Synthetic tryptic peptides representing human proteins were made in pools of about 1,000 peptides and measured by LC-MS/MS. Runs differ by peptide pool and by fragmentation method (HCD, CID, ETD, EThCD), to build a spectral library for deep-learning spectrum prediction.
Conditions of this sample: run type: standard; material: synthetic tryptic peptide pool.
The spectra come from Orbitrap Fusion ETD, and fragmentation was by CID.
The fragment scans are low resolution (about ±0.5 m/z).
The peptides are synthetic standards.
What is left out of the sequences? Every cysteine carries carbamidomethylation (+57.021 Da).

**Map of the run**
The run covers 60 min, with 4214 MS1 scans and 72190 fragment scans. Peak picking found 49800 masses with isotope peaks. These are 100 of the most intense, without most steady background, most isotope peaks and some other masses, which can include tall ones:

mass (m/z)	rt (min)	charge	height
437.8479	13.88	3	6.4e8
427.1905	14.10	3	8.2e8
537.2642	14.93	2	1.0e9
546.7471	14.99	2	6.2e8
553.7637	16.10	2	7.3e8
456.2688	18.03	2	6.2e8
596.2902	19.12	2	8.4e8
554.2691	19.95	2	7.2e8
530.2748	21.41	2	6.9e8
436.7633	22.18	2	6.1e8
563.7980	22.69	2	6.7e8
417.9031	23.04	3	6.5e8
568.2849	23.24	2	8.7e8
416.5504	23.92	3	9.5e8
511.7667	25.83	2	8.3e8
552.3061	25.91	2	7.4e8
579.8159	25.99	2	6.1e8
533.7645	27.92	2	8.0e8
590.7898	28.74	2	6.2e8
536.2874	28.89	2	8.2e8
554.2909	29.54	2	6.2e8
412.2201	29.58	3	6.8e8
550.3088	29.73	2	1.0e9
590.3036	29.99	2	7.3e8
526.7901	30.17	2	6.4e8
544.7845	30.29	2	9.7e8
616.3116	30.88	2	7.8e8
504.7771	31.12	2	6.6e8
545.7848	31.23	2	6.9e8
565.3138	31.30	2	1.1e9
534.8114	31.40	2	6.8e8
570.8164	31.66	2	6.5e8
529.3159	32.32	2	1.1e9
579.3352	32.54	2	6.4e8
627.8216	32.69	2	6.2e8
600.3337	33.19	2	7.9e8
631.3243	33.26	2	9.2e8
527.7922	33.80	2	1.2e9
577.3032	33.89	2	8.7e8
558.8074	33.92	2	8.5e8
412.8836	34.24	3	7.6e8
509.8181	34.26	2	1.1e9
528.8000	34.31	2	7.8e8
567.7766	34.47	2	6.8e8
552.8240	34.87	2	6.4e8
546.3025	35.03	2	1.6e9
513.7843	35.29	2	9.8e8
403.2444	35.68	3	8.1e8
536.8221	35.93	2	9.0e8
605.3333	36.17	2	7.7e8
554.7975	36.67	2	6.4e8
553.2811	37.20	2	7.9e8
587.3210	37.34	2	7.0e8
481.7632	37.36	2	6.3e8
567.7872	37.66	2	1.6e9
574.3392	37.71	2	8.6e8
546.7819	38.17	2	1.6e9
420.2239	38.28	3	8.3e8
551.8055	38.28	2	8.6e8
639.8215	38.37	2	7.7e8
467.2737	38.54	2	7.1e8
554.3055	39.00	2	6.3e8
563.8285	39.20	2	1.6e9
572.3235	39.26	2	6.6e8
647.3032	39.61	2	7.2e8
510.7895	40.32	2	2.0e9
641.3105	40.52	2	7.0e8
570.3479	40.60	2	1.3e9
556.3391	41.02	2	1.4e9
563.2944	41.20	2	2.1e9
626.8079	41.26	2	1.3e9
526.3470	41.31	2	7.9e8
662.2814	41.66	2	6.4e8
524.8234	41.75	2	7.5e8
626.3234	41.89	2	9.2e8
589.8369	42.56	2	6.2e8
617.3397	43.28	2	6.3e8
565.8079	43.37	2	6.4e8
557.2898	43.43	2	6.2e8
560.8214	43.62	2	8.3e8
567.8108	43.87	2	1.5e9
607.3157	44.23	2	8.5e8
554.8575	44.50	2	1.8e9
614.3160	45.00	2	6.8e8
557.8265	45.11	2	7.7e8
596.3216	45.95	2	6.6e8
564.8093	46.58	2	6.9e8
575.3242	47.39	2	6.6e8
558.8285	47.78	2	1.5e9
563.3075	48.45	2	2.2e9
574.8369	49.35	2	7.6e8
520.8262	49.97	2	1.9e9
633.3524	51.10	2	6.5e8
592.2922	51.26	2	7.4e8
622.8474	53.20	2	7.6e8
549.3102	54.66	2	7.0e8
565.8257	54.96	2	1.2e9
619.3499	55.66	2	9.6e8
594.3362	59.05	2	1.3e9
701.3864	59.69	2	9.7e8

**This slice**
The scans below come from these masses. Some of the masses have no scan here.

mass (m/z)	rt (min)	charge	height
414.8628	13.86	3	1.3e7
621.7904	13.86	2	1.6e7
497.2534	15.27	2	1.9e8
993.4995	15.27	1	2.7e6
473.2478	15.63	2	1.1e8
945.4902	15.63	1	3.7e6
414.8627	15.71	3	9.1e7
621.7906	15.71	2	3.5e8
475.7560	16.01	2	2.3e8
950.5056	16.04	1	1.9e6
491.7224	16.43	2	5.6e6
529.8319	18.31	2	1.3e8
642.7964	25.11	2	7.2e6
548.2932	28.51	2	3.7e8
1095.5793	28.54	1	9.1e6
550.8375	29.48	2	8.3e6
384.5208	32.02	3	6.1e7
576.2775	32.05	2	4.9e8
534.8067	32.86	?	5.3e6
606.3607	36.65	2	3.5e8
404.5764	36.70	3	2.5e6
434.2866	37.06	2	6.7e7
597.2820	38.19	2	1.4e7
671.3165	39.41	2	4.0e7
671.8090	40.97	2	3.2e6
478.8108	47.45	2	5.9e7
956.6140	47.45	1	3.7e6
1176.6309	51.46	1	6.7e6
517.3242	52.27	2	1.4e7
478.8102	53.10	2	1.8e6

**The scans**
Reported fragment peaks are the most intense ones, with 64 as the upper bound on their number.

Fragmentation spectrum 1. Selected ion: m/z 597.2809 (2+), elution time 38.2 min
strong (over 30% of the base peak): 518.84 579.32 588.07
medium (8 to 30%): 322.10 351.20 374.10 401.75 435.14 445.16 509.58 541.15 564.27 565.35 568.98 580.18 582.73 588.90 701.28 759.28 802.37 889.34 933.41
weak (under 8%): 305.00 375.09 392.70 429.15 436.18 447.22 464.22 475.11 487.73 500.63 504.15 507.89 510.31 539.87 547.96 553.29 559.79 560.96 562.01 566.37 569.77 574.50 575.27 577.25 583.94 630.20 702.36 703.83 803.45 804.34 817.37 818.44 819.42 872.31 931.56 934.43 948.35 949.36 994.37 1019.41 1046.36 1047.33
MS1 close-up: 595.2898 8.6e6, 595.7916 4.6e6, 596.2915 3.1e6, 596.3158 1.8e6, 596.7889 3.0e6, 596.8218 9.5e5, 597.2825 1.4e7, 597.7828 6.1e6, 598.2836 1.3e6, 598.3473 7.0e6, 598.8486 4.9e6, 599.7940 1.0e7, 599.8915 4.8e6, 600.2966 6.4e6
ID: (+42.01)-DFSTHEIFR, 0.80
Matched peaks: b2 305.00; y2 322.10; y5++ 351.20; b3-H2O 374.10; y6++ 401.75; y3 435.14; y3 13C 436.18; y7++ 445.16; b4-H2O 475.11; y8++ 518.84; y4 564.27; precursor-H2O++ 588.07; b5 630.20; y5 701.28; y5 13C 702.36; b6 759.28; y6 802.37; y6 13C 803.45; y7 889.34

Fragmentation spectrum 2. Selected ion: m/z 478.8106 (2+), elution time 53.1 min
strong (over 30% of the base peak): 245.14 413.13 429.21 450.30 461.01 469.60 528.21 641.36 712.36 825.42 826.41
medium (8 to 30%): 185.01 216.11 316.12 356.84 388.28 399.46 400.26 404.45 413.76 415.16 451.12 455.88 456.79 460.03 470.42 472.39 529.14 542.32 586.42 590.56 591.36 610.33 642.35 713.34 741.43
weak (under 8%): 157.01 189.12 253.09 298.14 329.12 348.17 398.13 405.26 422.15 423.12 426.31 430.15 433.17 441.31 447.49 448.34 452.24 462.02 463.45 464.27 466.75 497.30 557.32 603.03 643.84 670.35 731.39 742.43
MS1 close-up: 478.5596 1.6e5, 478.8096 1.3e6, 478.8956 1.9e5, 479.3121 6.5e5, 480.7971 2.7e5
ID: SKAQILALL, 0.99
Matched peaks: b2 216.11; y2 245.14; y3-H2O 298.14; y3 316.12; b7++ 356.84; b4-NH3 398.13; b8++ 413.13; b4 415.16; y4 429.21; y4 13C 430.15; precursor-H2O++ 469.60; b5 528.21; b5 13C 529.14; y5 542.32; b6 641.36; b6 13C 642.35; y6 670.35; b7 712.36; b7 13C 713.34; y7 741.43; y7 13C 742.43; b8 825.42; b8 13C 826.41

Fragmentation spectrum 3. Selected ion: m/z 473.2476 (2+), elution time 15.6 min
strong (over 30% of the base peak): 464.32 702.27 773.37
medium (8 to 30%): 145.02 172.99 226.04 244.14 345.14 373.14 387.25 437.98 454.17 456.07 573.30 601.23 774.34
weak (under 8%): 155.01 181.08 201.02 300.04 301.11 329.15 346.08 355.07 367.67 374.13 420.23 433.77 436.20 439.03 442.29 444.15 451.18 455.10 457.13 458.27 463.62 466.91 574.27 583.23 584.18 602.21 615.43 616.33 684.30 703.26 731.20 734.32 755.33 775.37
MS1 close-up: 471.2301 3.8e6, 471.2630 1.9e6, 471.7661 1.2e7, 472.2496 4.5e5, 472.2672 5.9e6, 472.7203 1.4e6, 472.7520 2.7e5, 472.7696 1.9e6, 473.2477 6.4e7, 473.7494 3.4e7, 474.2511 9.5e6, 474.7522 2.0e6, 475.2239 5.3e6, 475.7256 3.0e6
ID: ATAEVETPK, 0.99
Matched peaks: a2 145.02; b2-H2O 155.01; b2 172.99; b3-H2O 226.04; y2 or b3 244.14; y3 345.14; b4-H2O 355.07; b4 373.14; b4 13C 374.13; y7++ 387.25; y8++ 437.98; a5 444.15; b5-H2O 454.17; precursor-H2O++ 464.32; y5 573.30; y5 13C 574.27; b6-H2O 583.23; b6-H2O 13C 584.18; b6 601.23; b6 13C 602.21; y6 or b7 702.27; y7 773.37; y7 13C 774.34

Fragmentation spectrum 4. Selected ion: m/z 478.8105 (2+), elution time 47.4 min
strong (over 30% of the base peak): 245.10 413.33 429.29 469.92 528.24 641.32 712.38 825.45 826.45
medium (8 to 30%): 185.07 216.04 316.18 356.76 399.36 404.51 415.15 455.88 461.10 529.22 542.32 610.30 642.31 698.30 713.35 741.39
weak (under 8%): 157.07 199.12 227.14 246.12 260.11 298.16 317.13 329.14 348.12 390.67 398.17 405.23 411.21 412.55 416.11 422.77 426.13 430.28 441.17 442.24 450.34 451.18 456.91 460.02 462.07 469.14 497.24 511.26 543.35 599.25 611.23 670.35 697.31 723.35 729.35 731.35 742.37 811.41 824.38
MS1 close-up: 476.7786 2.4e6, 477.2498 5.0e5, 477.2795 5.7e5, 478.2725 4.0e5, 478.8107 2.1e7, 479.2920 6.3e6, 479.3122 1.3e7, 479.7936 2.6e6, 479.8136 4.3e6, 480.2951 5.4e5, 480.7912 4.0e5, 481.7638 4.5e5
Same precursor as scan 2, but 6 min earlier. The peaks in common include that scan's b8, b8++, y2, y3, y4, y5, y6 and y7.
ID: SKAQILALL, 0.99
Matched peaks: b2-NH3 199.12; b2 216.04; y2-H2O 227.14; y2 245.10; y3-H2O 298.16; y3 316.18; b7++ 356.76; b4-NH3 398.17; y4-H2O 411.21; b8++ 413.33; b4 415.15; b4 13C 416.11; y4 429.29; y4 13C 430.28; precursor-H2O++ 469.92; b5-NH3 511.26; b5 528.24; b5 13C 529.22; y5 542.32; y5 13C 543.35; b6 641.32; b6 13C 642.31; y6 670.35; b7 712.38; b7 13C 713.35; y7-H2O 723.35; y7 741.39; y7 13C 742.37; b8 825.45; b8 13C 826.45

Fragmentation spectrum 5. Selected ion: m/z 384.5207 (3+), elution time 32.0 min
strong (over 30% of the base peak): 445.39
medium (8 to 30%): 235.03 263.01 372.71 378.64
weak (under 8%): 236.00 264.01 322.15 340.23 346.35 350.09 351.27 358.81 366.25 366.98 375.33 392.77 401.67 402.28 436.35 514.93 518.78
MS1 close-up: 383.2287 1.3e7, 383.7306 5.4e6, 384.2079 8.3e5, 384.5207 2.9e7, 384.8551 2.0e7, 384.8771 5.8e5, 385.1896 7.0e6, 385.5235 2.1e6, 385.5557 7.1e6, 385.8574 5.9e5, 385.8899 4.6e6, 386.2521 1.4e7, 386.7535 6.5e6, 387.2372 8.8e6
ID: DFSTHEIFR, 0.99
Matched peaks: a2 235.03; b2 263.01; y5++ 351.27; precursor-H2O+++ 378.64; y6++ 401.67; y7-H2O++ 436.35; y7++ 445.39

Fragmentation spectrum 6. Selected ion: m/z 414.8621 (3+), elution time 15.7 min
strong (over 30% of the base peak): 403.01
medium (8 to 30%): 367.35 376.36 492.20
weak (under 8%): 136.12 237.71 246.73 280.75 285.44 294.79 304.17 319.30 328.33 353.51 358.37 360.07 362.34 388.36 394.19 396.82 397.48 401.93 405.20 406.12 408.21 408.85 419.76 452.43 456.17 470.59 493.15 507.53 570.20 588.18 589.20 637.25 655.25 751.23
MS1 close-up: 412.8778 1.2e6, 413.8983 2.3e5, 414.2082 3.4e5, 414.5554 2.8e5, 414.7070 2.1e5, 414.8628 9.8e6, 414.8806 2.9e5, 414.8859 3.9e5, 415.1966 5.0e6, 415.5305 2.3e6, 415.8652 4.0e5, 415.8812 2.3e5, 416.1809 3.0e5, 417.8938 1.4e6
ID: FHTTTYSTER, 0.98
Matched peaks: y4++ 246.73; b5++ 294.79; y5++ 328.33; b6-H2O++ 367.35; b6++ 376.36; y3 405.20; y3 13C 406.12; y4 492.20; y4 13C 493.15; b5 588.18; b5 13C 589.20; y5 655.25; b6 751.23

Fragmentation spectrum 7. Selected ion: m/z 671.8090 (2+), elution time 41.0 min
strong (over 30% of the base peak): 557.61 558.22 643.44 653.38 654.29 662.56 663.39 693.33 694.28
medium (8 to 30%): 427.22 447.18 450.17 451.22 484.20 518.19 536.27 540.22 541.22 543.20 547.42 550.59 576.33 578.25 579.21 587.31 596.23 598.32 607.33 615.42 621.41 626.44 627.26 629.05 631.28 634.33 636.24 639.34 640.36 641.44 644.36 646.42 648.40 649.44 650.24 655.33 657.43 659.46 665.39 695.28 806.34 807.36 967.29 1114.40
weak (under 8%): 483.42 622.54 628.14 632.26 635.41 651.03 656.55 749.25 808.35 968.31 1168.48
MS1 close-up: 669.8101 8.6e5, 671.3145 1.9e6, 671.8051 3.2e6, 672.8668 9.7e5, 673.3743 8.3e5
ID: EVFCIDQFQ(+0.98)R, 0.50 / EVFCIDQ(+0.98)FQR, 0.45
Matched peaks for the first candidate: y7++ 484.20; b4-H2O 518.19; b4 536.27; y8++ 557.61; y4 579.21; y9++ 607.33; b5-H2O 631.28; b5-H2O 13C 632.26; b5 649.44; precursor-H2O++ 662.56; y5 694.28; y5 13C 695.28; y6 807.36; y6 13C 808.35; y7 967.29; y7 13C 968.31; y8 1114.40; b9 1168.48

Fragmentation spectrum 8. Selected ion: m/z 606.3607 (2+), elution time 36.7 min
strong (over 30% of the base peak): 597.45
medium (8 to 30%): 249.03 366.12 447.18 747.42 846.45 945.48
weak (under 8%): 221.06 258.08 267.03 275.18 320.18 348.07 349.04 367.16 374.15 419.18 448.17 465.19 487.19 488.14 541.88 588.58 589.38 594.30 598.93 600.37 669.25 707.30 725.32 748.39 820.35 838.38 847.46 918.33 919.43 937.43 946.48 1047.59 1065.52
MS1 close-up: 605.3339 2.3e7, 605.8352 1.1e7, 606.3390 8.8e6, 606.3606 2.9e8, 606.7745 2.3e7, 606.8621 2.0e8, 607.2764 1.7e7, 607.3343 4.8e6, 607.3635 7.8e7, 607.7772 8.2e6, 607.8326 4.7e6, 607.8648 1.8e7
ID: EHVVFLIVQK, 0.99
Matched peaks: b2-H2O 249.03; b2 267.03; y2 275.18; b3-H2O 348.07; b3 366.12; b3 13C 367.16; y3 374.15; b4-H2O 447.18; b4-H2O 13C 448.17; b4 465.19; y4 487.19; y4 13C 488.14; y9++ 541.88; b5-H2O 594.30; precursor-H2O++ 597.45; y5 600.37; b6-H2O 707.30; b6 725.32; y6 747.42; y6 13C 748.39; b7-H2O 820.35; b7 838.38; y7 846.45; y7 13C 847.46; b8 937.43; y8 945.48; y8 13C 946.48

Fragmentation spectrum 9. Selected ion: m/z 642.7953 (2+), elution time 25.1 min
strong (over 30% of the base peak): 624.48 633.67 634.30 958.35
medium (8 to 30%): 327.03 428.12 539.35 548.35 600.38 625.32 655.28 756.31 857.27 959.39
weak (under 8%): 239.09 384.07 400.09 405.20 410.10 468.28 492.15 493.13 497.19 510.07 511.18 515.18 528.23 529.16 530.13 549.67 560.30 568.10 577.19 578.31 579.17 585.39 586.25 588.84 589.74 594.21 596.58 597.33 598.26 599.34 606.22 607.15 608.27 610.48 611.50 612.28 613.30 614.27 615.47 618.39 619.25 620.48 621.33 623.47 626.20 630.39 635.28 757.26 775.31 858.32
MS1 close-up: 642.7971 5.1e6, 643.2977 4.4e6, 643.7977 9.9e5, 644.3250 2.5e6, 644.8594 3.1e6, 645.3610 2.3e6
ID: (+42.01)-FHTTTYSTER, 0.90
Matched peaks: b2 327.03; b3-H2O 410.10; b3 428.12; y4 492.15; y4 13C 493.13; b4-H2O 511.18; b4 529.16; y9-H2O++ 539.35; y9++ 548.35; b5-H2O 612.28; b5-H2O 13C 613.30; precursor-H2O++ 633.67; y5 655.28; y6 756.31; y6 13C 757.26; b6-H2O 775.31; y7 857.27; y7 13C 858.32; y8 958.35; y8 13C 959.39

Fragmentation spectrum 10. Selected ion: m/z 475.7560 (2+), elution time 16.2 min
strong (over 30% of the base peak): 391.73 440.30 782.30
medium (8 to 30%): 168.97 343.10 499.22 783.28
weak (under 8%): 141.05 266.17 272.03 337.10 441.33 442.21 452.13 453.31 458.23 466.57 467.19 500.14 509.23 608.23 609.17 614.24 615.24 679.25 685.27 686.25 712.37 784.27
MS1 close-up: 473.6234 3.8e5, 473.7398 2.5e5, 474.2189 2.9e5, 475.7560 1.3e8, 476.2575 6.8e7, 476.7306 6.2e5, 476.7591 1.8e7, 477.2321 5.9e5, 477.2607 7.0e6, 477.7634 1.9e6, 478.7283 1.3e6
ID: APPADGVAPR, 0.99
Matched peaks: a2 141.05; b2 168.97; y2 272.03; b4 337.10; y3 343.10; y8++ 391.73; y9++ 440.30; y4 442.21; b5 452.13; b5 13C 453.31; precursor-H2O++ 466.57; y5 499.22; y5 13C 500.14; b7 608.23; b7 13C 609.17; y6 614.24; y6 13C 615.24; b8 679.25; y7 685.27; y7 13C 686.25; y8 782.30; y8 13C 783.28

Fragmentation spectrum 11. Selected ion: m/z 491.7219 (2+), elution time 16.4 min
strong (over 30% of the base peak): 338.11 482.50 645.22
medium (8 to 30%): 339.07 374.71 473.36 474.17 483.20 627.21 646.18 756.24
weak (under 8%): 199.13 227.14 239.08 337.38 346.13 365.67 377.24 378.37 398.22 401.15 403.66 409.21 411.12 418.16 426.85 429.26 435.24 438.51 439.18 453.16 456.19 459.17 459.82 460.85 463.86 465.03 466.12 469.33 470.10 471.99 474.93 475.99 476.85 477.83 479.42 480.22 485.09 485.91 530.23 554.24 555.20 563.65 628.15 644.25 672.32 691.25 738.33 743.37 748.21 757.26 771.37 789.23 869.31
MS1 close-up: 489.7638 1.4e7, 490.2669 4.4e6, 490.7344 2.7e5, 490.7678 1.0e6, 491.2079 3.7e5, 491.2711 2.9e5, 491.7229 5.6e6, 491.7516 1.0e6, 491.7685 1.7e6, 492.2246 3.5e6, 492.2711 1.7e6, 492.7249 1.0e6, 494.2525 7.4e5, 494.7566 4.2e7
ID: FSGHTDYR, 0.99
Matched peaks: y2 338.11; y5++ 346.13; y6++ 374.71; a4 401.15; b4-H2O 411.12; y7++ 418.16; b4 429.26; y3-H2O 435.24; y3 453.16; precursor-H2O++ 482.50; b5 530.23; y4 554.24; y4 13C 555.20; b6-H2O 627.21; b6-H2O 13C 628.15; b6 645.22; b6 13C 646.18; y6 748.21

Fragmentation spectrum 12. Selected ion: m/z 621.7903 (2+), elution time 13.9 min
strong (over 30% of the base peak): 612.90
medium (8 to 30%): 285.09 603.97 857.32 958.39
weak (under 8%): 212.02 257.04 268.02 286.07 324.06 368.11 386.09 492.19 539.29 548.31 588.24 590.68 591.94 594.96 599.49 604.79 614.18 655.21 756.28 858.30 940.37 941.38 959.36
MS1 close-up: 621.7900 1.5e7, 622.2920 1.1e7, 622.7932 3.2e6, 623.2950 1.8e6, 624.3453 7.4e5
The same neutral mass as scan 6, in a different charge state, but 2 min earlier. Shared peaks include scan 6's b5, y4 and y5.
ID: FHTTTYSTER, 0.99
Matched peaks: a2 257.04; b2-NH3 268.02; b2 285.09; b3-H2O 368.11; b3 386.09; y4 492.19; y9-H2O++ 539.29; y9++ 548.31; b5 588.24; precursor-H2O++ 612.90; y5 655.21; y6 756.28; y7 857.32; y7 13C 858.30; y8-H2O 940.37; y8 958.39; y8 13C 959.36

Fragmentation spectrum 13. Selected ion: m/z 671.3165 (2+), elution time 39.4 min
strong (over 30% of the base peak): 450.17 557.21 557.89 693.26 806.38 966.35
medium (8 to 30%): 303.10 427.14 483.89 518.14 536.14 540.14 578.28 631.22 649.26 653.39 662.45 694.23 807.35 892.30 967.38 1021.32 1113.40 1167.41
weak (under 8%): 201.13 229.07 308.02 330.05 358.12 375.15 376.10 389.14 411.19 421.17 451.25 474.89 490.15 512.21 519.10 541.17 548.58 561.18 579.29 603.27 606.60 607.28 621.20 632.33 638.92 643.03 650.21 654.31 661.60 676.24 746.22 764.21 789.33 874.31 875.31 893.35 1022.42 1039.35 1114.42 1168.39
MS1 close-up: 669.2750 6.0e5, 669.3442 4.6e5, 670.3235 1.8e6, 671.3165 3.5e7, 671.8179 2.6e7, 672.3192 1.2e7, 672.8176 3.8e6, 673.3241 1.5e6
ID: EVFCIDQFQR, 0.99
Matched peaks: a2 201.13; b2 229.07; y2 303.10; b3-H2O 358.12; b3 376.10; y3 450.17; y3 13C 451.25; y7++ 483.89; b4-H2O 518.14; b4 536.14; y8++ 557.21; y4-NH3 561.18; y4 578.28; y4 13C 579.29; a5 621.20; b5-H2O 631.22; b5-H2O 13C 632.33; b5 649.26; b5 13C 650.21; precursor-H2O++ 662.45; y5-NH3 676.24; y5 693.26; y5 13C 694.23; b6-H2O 746.22; b6 764.21; y6-NH3 789.33; y6 806.38; y6 13C 807.35; b7-H2O 874.31; b7 892.30; b7 13C 893.35; y7 966.35; y7 13C 967.38; b8-H2O 1021.32; b8 1039.35; y8 1113.40; y8 13C 1114.42; b9 1167.41; b9 13C 1168.39

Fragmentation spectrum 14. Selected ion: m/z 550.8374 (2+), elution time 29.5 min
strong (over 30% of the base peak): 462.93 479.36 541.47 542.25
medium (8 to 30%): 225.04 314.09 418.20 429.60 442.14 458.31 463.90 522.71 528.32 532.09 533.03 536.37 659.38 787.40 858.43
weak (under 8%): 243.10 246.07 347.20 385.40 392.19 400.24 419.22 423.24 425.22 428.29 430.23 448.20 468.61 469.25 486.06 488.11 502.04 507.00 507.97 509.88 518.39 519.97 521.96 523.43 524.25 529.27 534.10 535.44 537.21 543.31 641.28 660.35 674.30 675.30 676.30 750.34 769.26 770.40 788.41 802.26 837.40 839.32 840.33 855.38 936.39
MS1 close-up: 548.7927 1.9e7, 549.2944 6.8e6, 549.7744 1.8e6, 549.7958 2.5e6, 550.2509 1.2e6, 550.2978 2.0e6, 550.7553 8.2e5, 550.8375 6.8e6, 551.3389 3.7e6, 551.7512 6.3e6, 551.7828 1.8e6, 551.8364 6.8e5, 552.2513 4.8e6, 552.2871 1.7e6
ID: (+42.01)-TVAQIKATVK, 0.90
Matched peaks: b2-H2O 225.04; b2 243.10; y2 246.07; b3 314.09; y3 347.20; y4-H2O 400.24; y4 418.20; y4 13C 419.22; b4-NH3 425.22; y8++ 429.60; b4 442.14; y9++ 479.36; y5-H2O 528.32; precursor-H2O++ 541.47; y6-H2O 641.28; y6 659.38; y6 13C 660.35; y7-NH3 770.40; y7 787.40; y7 13C 788.41; b8-H2O 837.40; b8 855.38; y8 858.43; b9-H2O 936.39

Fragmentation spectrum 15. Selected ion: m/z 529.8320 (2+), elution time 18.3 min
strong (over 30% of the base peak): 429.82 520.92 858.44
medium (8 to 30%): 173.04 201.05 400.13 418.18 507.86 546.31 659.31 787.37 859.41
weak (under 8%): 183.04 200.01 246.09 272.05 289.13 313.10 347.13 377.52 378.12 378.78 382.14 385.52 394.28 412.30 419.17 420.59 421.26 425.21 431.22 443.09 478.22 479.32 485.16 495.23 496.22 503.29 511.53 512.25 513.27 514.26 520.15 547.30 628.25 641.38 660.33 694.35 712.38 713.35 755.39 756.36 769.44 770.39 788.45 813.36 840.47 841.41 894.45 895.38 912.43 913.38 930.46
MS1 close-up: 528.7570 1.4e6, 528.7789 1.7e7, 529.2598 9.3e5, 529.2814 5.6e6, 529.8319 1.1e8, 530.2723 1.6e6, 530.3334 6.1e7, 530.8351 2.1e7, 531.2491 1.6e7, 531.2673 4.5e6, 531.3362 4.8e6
Against scan 14, the neutral mass is about 42.01 Da lighter. The peaks in common include that scan's y2, y3, y4, y6, y7, y8, y8++ and y9++. Shifted by that mass: that scan's b2 to 201.05, b3 to 272.05, b4 to 400.13, b8 to 813.36.
ID: TVAQIKATVK, 0.99
Matched peaks: a2 173.04; b2 201.05; y2 246.09; b3 272.05; y3 347.13; y7++ 394.28; b4 400.13; y4 418.18; y4 13C 419.17; y8++ 429.82; y9++ 479.32; b5-H2O 495.23; b5 513.27; b5 13C 514.26; precursor-H2O++ 520.92; y5 546.31; y5 13C 547.30; y6 659.31; y6 13C 660.33; b7-H2O 694.35; b7 712.38; b7 13C 713.35; y7-NH3 770.39; y7 787.37; y7 13C 788.45; b8 813.36; y8-H2O 840.47; y8 858.44; y8 13C 859.41; b9-H2O 894.45; b9 912.43; b9 13C 913.38

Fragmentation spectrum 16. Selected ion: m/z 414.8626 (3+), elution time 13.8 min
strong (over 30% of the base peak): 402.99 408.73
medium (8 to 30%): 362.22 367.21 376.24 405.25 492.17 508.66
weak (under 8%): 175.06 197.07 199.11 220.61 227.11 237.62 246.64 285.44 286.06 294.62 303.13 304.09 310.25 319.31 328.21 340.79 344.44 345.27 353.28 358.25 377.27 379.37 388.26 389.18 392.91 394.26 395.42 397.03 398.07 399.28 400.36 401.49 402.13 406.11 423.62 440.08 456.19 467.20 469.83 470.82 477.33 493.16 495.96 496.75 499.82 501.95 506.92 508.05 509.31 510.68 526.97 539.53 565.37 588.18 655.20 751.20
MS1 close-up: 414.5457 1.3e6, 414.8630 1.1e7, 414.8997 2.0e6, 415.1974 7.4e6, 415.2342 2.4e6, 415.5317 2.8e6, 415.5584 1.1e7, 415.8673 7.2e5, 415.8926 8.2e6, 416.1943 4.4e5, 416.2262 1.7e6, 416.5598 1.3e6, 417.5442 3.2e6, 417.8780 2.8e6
Same neutral mass as scan 12, in a different charge state and at about the same time. Recurring here: scan 12's b5, y4 and y5.
ID: FHTTTYSTER, 0.98
Matched peaks: b5++ 294.62; y2 304.09; y5++ 328.21; b6-H2O++ 367.21; b6++ 376.24; y3 405.25; y3 13C 406.11; precursor-H2O+++ 408.73; y4 492.17; y4 13C 493.16; b5 588.18; y5 655.20; b6 751.20

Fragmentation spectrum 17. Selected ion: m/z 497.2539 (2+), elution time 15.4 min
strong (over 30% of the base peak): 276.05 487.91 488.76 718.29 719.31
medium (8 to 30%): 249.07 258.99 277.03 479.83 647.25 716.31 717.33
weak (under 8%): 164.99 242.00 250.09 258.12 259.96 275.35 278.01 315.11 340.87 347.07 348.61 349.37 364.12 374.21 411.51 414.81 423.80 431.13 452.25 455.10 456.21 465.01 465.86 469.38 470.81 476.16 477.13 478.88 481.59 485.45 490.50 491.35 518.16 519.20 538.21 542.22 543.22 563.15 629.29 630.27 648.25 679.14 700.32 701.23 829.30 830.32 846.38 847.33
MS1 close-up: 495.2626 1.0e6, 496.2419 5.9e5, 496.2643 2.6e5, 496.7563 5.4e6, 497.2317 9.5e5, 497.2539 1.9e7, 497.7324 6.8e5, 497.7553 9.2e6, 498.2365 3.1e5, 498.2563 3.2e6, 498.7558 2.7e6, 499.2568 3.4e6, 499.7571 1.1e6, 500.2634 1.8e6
ID: FQAESGVQK, 0.99
Matched peaks: b2-NH3 258.99; b2 276.05; b3 347.07; y8++ 423.80; y4 431.13; b4 476.16; b4 13C 477.13; precursor-H2O++ 487.91; y5 518.16; y5 13C 519.20; y6-H2O 629.29; y6 647.25; y6 13C 648.25; y7 718.29; b8 847.33

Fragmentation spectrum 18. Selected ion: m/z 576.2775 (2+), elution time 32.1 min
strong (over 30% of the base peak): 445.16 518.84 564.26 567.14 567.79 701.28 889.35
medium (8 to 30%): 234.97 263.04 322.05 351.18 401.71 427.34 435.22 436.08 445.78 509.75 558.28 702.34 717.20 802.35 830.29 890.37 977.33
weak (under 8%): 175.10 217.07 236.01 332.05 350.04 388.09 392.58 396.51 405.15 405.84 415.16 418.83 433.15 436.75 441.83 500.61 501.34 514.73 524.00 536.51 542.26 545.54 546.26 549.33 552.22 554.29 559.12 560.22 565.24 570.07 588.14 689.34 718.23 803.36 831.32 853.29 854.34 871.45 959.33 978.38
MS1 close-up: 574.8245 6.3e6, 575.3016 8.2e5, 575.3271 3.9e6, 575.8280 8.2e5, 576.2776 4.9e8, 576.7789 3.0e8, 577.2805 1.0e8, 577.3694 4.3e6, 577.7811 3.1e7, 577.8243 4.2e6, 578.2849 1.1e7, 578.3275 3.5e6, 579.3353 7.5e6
Same neutral mass as scan 5, in a different charge state and at about the same time. Shared peaks include scan 5's b2, y5++, y6++ and y7++.
ID: DFSTHEIFR, 0.99
Matched peaks: y1 175.10; a2 234.97; b2 263.04; a3 or y2 322.05; b3-H2O 332.05; b3 350.04; y5++ 351.18; y6++ 401.71; b4-H2O 433.15; y3 435.22; y7++ 445.16; y8-H2O++ 509.75; y8++ 518.84; y4-H2O 546.26; y4 564.26; y4 13C 565.24; precursor-H2O++ 567.14; b5-H2O 570.07; b5 588.14; y5 701.28; y5 13C 702.34; b6 717.20; b6 13C 718.23; y6 802.35; y6 13C 803.36; b7 830.29; b7 13C 831.32; y7 889.35; y7 13C 890.37; b8-H2O 959.33; b8 977.33; b8 13C 978.38

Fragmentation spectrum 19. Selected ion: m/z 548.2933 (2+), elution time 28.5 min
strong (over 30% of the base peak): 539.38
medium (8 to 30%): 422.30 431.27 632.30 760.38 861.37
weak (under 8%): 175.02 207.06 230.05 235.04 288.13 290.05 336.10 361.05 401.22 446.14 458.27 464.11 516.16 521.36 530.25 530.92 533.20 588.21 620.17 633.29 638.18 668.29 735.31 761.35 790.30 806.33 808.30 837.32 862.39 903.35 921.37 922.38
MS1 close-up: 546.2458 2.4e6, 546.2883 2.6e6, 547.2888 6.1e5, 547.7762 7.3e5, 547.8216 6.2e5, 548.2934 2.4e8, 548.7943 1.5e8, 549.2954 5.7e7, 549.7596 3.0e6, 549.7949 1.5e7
ID: SFTQSSGLIR, 0.99
Matched peaks: y1 175.02; a2 207.06; b2 235.04; y2 288.13; b3 336.10; y3 401.22; y8-H2O++ 422.30; y8++ 431.27; b4-H2O 446.14; y4 458.27; b4 464.11; b5-H2O 533.20; precursor-H2O++ 539.38; b6-H2O 620.17; y6 632.30; y6 13C 633.29; b6 638.18; y7 760.38; y7 13C 761.35; b8-H2O 790.30; b8 808.30; y8 861.37; y8 13C 862.39; b9-H2O 903.35; b9 921.37; b9 13C 922.38

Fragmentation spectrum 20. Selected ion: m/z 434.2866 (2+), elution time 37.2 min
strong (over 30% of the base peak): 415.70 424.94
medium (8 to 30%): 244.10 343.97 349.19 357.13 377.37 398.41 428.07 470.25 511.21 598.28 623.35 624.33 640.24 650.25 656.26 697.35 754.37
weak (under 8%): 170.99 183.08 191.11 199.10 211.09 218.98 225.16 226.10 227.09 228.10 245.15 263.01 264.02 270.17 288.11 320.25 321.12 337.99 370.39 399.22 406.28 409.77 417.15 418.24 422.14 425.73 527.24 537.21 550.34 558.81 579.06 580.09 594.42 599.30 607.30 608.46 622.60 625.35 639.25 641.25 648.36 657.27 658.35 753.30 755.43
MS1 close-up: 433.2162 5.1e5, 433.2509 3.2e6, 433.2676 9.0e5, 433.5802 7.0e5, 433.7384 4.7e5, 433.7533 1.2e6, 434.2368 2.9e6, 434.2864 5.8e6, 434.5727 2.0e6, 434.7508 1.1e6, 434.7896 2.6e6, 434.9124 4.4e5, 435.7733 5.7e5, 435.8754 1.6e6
ID: LGVQLLPK, 0.99
Matched peaks: b2 170.99; y2-H2O 226.10; y2-NH3 227.09; y2 244.10; b3 270.17; y6++ 349.19; y3 357.13; precursor-H2O++ 424.94; y4 470.25; b5 511.21; y5 598.28; y5 13C 599.30; b6-NH3 607.30; b6 624.33; b6 13C 625.35; y6 697.35; y7 754.37; y7 13C 755.43

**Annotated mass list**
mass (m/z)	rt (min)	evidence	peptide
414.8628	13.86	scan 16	FHTTTYSTER
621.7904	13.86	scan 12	FHTTTYSTER
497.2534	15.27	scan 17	FQAESGVQK
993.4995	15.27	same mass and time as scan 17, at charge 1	FQAESGVQK
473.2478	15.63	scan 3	ATAEVETPK
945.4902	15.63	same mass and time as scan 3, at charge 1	ATAEVETPK
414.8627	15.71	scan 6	FHTTTYSTER
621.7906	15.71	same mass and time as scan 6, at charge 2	FHTTTYSTER
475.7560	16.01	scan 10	APPADGVAPR
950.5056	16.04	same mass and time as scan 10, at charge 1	APPADGVAPR
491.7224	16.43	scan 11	FSGHTDYR
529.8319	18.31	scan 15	TVAQIKATVK
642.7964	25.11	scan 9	(+42.01)-FHTTTYSTER
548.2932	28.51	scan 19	SFTQSSGLIR
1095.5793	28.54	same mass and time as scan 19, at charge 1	SFTQSSGLIR
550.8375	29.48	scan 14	(+42.01)-TVAQIKATVK
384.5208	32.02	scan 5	DFSTHEIFR
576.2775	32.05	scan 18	DFSTHEIFR
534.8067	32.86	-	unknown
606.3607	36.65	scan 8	EHVVFLIVQK
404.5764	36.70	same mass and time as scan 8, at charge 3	EHVVFLIVQK
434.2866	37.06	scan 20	LGVQLLPK
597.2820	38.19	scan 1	(+42.01)-DFSTHEIFR (uncertain)
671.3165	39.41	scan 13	EVFCIDQFQR
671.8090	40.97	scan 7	EVFCIDQFQ(+0.98)R (site uncertain)
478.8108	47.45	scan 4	SKAQILALL
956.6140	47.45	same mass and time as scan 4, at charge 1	SKAQILALL
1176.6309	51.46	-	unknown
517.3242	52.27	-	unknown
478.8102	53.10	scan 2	SKAQILALL